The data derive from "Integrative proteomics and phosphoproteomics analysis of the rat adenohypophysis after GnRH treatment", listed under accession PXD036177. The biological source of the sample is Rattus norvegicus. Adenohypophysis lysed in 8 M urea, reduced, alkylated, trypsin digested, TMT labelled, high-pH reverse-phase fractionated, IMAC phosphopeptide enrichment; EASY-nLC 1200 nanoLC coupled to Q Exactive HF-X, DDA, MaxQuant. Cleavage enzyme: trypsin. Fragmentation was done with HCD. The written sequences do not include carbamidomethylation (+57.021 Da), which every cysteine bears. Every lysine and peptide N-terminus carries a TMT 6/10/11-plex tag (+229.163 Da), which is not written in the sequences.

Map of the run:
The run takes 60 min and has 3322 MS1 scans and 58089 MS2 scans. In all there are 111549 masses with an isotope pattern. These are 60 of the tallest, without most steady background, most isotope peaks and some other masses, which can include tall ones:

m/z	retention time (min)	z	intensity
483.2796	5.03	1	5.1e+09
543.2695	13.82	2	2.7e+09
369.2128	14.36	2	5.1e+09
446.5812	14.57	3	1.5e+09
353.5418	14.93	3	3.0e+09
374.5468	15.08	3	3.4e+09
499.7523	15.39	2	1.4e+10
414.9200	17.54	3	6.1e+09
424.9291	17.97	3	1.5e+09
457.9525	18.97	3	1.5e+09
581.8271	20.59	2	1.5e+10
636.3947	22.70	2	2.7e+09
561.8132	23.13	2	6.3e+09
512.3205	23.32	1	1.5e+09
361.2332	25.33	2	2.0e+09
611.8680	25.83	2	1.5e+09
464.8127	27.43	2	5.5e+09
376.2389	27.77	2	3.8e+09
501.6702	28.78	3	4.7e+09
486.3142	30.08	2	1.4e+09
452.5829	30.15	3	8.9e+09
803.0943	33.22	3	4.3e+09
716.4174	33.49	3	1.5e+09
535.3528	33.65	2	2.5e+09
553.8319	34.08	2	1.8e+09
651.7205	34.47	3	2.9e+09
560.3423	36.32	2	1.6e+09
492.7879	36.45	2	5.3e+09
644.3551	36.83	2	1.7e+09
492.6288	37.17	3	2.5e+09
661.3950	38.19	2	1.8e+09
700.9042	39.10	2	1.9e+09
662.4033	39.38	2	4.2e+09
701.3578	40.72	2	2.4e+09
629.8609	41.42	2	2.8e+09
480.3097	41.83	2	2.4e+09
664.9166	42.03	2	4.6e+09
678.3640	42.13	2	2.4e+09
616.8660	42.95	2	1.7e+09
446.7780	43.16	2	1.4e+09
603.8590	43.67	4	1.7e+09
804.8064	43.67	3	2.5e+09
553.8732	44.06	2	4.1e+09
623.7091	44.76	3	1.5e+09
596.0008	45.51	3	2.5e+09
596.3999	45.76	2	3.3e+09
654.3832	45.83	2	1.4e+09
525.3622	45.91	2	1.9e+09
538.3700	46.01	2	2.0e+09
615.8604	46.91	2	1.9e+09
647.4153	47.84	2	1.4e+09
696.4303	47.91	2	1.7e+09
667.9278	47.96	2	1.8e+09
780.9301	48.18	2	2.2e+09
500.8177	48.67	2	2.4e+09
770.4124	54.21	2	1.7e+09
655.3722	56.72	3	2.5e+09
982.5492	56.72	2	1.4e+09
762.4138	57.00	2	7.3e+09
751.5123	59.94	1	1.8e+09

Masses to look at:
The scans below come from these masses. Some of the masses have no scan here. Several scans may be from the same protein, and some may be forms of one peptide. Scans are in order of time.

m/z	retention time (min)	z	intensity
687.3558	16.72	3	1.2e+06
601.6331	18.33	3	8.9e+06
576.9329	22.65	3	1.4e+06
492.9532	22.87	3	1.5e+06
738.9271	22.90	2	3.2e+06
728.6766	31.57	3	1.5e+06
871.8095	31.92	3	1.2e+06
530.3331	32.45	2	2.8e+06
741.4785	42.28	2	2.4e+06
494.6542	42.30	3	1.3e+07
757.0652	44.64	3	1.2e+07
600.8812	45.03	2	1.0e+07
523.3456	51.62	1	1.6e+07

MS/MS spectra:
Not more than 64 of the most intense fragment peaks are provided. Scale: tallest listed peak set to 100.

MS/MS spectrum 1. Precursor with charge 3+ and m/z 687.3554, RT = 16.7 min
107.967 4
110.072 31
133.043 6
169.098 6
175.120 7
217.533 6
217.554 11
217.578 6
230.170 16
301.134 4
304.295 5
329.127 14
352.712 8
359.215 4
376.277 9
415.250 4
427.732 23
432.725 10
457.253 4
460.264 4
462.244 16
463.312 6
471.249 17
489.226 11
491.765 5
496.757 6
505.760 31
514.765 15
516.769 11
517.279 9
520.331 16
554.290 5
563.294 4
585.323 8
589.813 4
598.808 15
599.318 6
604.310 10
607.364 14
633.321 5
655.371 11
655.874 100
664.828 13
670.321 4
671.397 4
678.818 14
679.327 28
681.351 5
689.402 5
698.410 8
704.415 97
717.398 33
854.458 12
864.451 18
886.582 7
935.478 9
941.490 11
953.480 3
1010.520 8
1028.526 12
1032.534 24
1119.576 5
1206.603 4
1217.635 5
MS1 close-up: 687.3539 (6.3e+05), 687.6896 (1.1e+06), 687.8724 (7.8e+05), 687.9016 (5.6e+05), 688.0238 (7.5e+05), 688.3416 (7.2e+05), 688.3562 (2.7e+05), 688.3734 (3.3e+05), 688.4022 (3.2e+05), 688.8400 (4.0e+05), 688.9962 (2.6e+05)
Fragment matches: 110.072: imm(H), 133.043: imm(C(cam)), 169.098: internal PA, 230.170: intact tag, 329.127: internal PAC, 352.712: y5^2, 376.277: y1, 427.732: b6^2, 432.725: y6^2, 460.264: b2, 462.244: b7-H2O^2, 463.312: y2, 471.249: b7^2, 505.760: b8-H2O^2, 514.765: b8^2, 516.769: y8^2, 517.279: b3, 520.331: y3, 554.290: b9-H2O^2, 563.294: b9^2, 589.813: b10-H2O^2, 598.808: b10^2, 604.310: b4, 607.364: y4, 678.818: b11^2, 681.351: parent-H2O^3, 689.402: a5, 704.415: y5, 717.398: b5, 854.458: b6, 864.451: y6, 935.478: y7, 941.490: b7, 1010.520: b8-H2O, 1028.526: b8, 1032.534: y8, 1119.576: y9, 1206.603: y10
First choice: TEGSLHSSPACPSGSK [0.99]

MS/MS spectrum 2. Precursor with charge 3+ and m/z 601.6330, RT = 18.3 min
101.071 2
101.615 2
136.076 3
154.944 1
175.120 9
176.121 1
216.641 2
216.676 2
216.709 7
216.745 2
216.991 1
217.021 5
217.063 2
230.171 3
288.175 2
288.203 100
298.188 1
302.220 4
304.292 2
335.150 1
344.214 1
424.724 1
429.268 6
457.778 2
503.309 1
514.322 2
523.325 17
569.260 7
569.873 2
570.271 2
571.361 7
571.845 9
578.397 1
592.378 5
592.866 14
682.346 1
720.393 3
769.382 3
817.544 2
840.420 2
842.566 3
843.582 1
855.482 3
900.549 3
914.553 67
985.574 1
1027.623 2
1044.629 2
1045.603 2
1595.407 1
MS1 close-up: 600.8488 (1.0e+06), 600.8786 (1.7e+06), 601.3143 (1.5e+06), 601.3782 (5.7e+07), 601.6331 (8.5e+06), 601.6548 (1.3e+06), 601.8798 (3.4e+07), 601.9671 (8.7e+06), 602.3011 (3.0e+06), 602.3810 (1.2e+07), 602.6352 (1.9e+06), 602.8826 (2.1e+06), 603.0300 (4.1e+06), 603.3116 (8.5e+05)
Fragment matches: 101.071: imm(Q), 136.076: imm(Y), 175.120: y1, 176.121: y1+i, 230.171: intact tag, 335.150: y2, 429.268: b2, 569.260: y4, 682.346: y5, 720.393: b4, 769.382: y6, 840.420: y7
First choice: AQYQQDASLPHCR [0.90]

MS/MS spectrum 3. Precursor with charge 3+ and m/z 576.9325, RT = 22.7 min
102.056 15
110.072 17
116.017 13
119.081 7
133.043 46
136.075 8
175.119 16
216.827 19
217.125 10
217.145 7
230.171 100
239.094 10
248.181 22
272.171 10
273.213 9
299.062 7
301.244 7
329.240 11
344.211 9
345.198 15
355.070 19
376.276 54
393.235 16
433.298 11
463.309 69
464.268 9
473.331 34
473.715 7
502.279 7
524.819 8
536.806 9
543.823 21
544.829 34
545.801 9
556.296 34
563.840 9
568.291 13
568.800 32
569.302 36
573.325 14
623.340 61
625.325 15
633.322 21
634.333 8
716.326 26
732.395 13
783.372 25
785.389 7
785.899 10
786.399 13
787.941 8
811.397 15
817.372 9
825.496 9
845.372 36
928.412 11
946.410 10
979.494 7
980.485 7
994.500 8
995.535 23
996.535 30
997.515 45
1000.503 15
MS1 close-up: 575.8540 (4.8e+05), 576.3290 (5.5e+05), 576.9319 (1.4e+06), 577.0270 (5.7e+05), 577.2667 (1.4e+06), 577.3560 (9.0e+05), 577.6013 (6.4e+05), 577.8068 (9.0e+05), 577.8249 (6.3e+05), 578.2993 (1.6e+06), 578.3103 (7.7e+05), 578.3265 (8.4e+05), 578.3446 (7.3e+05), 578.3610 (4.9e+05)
Fragment matches: 102.056: imm(E), 133.043: imm(C(cam)), 136.075: imm(Y), 230.171: intact tag, 376.276: y1, 393.235: b1, 463.309: y2, 556.296: b2, 623.340: y3, 716.326: b3, 783.372: y4, 817.372: a4, 845.372: b4, 928.412: b5-H2O
First choice: YYCETCCSK [0.99]

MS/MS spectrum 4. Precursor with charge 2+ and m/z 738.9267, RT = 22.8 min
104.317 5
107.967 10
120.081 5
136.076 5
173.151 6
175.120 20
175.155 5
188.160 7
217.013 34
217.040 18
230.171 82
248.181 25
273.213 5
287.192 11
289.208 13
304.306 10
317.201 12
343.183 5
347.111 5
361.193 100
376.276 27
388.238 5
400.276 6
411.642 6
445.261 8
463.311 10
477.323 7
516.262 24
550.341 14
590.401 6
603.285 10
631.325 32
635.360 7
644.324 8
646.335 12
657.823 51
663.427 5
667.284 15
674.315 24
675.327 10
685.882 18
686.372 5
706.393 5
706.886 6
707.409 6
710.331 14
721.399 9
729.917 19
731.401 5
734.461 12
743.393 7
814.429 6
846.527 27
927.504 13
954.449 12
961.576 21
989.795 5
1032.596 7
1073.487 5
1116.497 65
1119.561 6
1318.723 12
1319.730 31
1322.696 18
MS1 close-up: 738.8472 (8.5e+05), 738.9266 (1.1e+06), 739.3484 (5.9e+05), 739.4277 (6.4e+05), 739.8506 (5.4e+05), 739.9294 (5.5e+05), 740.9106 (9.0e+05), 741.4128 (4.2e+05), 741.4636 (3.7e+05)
Fragment matches: 230.171: intact tag, 287.192: b1, 376.276: y1, 463.311: y2, 516.262: b3, 550.341: y3, 644.324: b4, 663.427: y4, 729.917: parent-H2O^2, 734.461: y5, 743.393: b5, 814.429: b6, 927.504: b7
First choice: GNDQVAISSK [0.99]

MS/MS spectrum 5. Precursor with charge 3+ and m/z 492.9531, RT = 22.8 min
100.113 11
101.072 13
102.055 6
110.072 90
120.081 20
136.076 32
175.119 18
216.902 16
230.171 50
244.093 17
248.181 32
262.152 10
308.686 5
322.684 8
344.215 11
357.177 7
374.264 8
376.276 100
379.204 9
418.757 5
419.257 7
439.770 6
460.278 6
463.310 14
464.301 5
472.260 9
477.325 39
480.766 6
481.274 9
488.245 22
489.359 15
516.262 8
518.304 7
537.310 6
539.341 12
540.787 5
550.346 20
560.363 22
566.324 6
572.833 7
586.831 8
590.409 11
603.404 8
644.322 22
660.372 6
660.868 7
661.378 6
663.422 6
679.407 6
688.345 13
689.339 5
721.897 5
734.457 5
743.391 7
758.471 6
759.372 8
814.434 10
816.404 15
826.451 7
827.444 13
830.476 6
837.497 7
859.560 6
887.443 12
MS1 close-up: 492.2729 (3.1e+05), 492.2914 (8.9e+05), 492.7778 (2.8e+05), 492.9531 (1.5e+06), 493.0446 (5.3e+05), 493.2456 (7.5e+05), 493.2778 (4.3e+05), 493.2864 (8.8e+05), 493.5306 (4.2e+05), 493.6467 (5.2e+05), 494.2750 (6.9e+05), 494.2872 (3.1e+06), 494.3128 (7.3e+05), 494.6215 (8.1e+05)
The same neutral mass as scan 4, in a different charge state and at about the same time. Recurring here: scan 4's b4, b5, b6, y1, y2, y3, y4 and y5.
Fragment matches: 101.072: imm(Q), 230.171: intact tag, 376.276: y1, 463.310: y2, 516.262: b3, 550.346: y3, 586.831: y9-H2O^2, 644.322: b4, 663.422: y4, 734.457: y5, 743.391: b5, 814.434: b6
First choice: GNDQVAISSK [0.99]

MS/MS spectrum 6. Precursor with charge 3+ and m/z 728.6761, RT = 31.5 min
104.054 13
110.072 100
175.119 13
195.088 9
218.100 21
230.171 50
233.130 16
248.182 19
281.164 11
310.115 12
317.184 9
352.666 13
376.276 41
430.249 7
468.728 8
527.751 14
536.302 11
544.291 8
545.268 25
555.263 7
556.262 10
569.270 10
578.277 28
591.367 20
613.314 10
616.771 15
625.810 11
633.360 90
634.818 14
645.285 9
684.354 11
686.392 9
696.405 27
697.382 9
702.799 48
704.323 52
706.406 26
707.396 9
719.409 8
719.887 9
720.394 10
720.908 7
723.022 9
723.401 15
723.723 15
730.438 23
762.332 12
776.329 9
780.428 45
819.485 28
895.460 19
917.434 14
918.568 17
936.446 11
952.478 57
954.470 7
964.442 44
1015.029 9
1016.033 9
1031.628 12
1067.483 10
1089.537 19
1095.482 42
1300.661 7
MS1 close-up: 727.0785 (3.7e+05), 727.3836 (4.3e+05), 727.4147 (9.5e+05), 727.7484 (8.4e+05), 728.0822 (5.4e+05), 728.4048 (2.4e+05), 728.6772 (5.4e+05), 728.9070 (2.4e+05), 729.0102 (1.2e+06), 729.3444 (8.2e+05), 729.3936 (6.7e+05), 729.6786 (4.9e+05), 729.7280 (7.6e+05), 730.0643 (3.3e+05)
Fragment matches: 104.054: imm(M), 110.072: imm(H), 195.088: internal HG, 230.171: intact tag, 310.115: internal HGD, 317.184: y3^2, 376.276: y1, 430.249: b2, 536.302: y2, 544.291: b3, 545.268: y7^2, 616.771: b8^2, 633.360: y3, 645.285: b9^2, 702.799: b10^2, 704.323: b4, 776.329: b11^2, 780.428: y4, 895.460: y5, 936.446: a6, 952.478: y6, 964.442: b6, 1067.483: a7, 1089.537: y7, 1095.482: b7
First choice: AENCPYMHGDFPCK [0.99]

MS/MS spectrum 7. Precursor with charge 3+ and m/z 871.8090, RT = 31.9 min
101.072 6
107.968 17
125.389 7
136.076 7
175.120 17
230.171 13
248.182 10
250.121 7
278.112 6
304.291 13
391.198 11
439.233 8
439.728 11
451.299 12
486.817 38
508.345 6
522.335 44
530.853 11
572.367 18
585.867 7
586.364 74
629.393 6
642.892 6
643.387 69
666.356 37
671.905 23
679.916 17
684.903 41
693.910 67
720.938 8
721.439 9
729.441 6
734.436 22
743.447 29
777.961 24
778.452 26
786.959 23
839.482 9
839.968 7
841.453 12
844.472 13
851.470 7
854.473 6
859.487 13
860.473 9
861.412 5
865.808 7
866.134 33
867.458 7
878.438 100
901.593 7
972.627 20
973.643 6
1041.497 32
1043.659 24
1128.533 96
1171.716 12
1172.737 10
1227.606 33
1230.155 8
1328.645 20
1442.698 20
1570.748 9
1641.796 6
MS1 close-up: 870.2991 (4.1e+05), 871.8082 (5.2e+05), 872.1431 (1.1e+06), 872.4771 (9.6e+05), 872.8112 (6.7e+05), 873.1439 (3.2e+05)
Fragment matches: 101.072: imm(Q), 136.076: imm(Y), 175.120: y1, 230.171: intact tag, 391.198: y6^2, 439.233: y3, 439.728: y7^2, 451.299: b5^2, 486.817: b6^2, 522.335: b7^2, 586.364: b8^2, 643.387: b9^2, 666.356: y5, 684.903: b10-H2O^2, 693.910: b10^2, 734.436: b11-H2O^2, 743.447: b11^2, 777.961: b12-H2O^2, 778.452: b12-NH3^2, 786.959: b12^2, 859.487: b13-H2O^2, 861.412: y7-NH3, 865.808: parent-H2O^3, 866.134: parent-NH3^3, 878.438: y7, 901.593: b5, 972.627: b6, 1041.497: y8, 1043.659: b7, 1128.533: y9, 1171.716: b8, 1227.606: y10, 1328.645: y11, 1442.698: y12, 1570.748: y13, 1641.796: y14
First choice: KVSGAAAQNTVSYPDNLTYR [0.99]

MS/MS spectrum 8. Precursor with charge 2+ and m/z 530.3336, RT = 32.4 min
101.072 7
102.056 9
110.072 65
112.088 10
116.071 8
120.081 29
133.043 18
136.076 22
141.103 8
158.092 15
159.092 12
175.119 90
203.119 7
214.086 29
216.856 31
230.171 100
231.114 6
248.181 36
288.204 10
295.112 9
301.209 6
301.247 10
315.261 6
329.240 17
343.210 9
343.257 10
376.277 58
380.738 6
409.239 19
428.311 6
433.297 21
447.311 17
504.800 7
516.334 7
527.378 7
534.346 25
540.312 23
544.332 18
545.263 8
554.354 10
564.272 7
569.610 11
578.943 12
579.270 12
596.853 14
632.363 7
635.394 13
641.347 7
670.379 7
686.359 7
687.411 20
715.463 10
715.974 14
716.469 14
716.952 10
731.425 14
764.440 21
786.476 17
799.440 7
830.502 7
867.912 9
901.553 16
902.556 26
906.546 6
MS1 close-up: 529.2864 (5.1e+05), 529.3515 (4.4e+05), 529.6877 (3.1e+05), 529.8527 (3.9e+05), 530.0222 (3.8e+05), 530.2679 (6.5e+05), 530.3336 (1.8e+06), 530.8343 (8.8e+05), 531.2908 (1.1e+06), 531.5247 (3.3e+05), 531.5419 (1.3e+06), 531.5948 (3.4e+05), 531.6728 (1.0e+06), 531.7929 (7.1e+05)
Fragment matches: 112.088: imm(R-NH3), 133.043: imm(C(cam)), 158.092: y1-NH3, 175.119: y1, 230.171: intact tag, 301.247: a1, 329.240: b1, 428.311: b2, 527.378: b3, 632.363: y5, 687.411: b4, 731.425: y6, 786.476: b5
First choice: VVVCVVR [0.90]

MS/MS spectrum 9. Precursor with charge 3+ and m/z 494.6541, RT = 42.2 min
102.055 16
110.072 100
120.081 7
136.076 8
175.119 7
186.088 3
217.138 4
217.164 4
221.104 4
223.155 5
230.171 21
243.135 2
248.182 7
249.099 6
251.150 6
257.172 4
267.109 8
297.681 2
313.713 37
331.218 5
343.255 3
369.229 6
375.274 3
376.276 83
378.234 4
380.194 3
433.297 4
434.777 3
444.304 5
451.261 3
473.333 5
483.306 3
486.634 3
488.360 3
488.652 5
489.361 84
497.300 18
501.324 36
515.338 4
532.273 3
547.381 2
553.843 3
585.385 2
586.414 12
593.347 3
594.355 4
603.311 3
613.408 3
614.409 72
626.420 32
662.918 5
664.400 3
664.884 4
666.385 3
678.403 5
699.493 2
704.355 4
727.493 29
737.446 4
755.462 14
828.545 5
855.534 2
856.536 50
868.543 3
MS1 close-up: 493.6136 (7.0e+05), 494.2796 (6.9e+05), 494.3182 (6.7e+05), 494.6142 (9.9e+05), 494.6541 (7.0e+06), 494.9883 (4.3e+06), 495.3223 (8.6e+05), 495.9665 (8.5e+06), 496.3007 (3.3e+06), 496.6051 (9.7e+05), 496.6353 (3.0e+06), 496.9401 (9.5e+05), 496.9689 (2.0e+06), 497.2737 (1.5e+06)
Fragment matches: 102.055: imm(E), 110.072: imm(H), 223.155: internal HL-CO, 230.171: intact tag, 243.135: internal IE, 249.099: internal EH-H2O, 251.150: internal HL, 267.109: internal EH, 313.713: y3^2, 331.218: b1, 369.229: y4-H2O^2, 376.276: y1, 378.234: y4^2, 380.194: internal IEH, 434.777: y5^2, 444.304: b2, 473.333: a3, 488.652: parent-H2O^3, 489.361: y2, 497.300: b7^2, 501.324: b3, 553.843: b8^2, 586.414: a4, 614.409: b4, 626.420: y3, 699.493: a5, 727.493: b5, 737.446: y4-H2O, 755.462: y4, 828.545: a6, 856.536: b6, 868.543: y5
First choice: TIGIIEHLK [0.99]
Likely interfering peptide: ATLYVTAIEDR/3 at m/z 494.28, with 175.119: y1, 515.338: b3, 532.273: y4, 603.311: y5, 678.403: b4, 704.355: y6

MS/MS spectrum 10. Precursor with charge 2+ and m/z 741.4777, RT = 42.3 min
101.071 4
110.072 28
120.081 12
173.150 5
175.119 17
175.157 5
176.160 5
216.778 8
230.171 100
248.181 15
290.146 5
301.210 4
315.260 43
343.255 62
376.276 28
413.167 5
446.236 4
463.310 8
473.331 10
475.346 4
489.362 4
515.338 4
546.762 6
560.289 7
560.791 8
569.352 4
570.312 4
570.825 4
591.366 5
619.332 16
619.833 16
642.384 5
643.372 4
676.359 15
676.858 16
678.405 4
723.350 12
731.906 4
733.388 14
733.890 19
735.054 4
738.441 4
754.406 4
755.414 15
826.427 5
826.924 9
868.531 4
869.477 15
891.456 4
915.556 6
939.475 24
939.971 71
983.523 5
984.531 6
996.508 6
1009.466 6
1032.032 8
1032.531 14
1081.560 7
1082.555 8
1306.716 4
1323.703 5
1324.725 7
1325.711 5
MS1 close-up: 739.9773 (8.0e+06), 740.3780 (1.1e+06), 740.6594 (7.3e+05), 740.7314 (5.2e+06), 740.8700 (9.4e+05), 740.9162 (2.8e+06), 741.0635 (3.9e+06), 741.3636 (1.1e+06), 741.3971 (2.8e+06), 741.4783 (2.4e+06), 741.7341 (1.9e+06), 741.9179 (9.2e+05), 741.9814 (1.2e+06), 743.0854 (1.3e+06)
The same neutral mass as scan 9, at another charge and at about the same time. The peaks in common include that scan's y1, y2 and y5.
Fragment matches: 110.072: imm(H), 230.171: intact tag, 376.276: y1, 473.331: a3, 489.362: y2, 738.441: y4-NH3, 868.531: y5
First choice: TIGIIEHLK [0.60]; else another sequence or form [0.40]

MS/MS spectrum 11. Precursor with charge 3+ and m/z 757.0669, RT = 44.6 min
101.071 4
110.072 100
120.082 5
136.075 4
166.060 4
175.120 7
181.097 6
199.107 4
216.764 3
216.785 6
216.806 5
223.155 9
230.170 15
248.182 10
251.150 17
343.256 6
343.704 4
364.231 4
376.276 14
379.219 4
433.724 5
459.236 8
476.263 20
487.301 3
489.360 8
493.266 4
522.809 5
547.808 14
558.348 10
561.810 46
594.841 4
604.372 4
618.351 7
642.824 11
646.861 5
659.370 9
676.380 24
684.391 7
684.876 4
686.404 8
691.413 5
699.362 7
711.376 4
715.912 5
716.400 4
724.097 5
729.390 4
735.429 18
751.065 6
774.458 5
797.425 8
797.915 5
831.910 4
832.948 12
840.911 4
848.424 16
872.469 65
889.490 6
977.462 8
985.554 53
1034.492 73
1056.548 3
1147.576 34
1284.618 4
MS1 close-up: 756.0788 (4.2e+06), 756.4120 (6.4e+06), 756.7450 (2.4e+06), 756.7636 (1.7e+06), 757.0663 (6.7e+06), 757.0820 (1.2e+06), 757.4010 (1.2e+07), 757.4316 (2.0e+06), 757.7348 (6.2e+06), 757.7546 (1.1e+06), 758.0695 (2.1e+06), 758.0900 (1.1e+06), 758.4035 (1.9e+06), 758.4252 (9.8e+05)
Fragment matches: 101.071: imm(Q), 110.072: imm(H), 120.082: imm(F), 175.120: y1, 223.155: internal LH-CO, 230.170: intact tag, 251.150: internal LH, 343.256: b1, 459.236: y4-NH3, 476.263: y4, 487.301: b3, 558.348: b4, 561.810: b9^2, 618.351: b10^2, 642.824: y12^2, 646.861: b11^2, 676.380: y6, 686.404: b5, 699.362: y13^2, 711.376: b12^2, 751.065: parent-H2O^3, 831.910: b15-H2O^2, 840.911: b15^2, 848.424: y8, 872.469: b7, 977.462: y9, 985.554: b8, 1034.492: y10, 1147.576: y11, 1284.618: y12
First choice: LSGAQADLHIGEGDSIPFGR [0.99]

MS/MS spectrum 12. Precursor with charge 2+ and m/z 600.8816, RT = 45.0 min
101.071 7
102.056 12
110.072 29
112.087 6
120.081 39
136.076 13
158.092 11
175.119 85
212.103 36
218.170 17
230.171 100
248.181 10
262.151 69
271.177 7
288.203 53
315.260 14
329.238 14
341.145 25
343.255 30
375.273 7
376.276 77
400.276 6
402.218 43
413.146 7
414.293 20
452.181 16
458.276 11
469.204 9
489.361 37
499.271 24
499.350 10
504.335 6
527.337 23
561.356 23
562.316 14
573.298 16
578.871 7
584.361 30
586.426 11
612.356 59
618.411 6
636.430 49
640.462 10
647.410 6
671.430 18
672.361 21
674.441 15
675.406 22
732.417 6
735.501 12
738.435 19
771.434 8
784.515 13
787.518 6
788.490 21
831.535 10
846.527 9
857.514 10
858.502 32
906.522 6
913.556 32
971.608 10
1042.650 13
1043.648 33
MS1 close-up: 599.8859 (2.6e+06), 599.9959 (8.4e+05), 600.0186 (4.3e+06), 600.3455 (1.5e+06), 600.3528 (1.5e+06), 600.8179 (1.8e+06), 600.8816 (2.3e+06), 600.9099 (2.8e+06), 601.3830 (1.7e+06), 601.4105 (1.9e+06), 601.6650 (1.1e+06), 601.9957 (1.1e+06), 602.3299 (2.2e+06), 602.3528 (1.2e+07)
Fragment matches: 102.056: imm(E), 112.087: imm(R-NH3), 158.092: y1-NH3, 175.119: y1, 230.171: intact tag, 271.177: y2-NH3, 288.203: y2, 315.260: a1, 343.255: b1, 400.276: b2, 499.350: b3, 671.430: b5, 784.515: b6, 858.502: y8, 913.556: b7
First choice: LGVTALELR [0.95]

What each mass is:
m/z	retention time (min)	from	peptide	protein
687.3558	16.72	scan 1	TEGSLHSSPACPSGSK	Zc3h4
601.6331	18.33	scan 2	AQYQQDASLPHCR	Ercc2
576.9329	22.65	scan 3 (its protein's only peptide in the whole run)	YYCETCCSK	Usp46 (rests on one peptide)
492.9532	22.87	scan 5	GNDQVAISSK	Ercc2
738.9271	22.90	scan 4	GNDQVAISSK	Ercc2
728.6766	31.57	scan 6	AENCPYMHGDFPCK	Zc3h4
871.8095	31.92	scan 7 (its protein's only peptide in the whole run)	KVSGAAAQNTVSYPDNLTYR	Dgat1 (rests on one peptide)
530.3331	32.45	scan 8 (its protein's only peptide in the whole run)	VVVCVVR	Kctd14 (rests on one peptide)
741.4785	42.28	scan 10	TIGIIEHLK (uncertain)	Lig4, if the peptide is right
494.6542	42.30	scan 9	TIGIIEHLK	Lig4
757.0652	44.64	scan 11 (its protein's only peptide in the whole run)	LSGAQADLHIGEGDSIPFGR	Ethe1 (rests on one peptide)
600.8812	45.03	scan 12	LGVTALELR	Lig4
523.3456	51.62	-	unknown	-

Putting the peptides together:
- Scans 1 and 6: 2 peptides of Zinc finger CCCH-type containing 4 (Zc3h4, A0ABK0LRT7). These scans cover residues 436-449 and 828-843 of its 1222 residues.
- Scans 2, 4 and 5: 2 peptides of DNA 5'-3' helicase (Ercc2, A0A8I6AH26). These scans cover residues 180-192 and 534-543 of its 796 residues.
- Scans 9 and 12: 2 peptides of DNA ligase (Lig4, A6IWS2). These scans cover residues 637-645 and 838-846 of its 911 residues. Scan 10 may belong here too.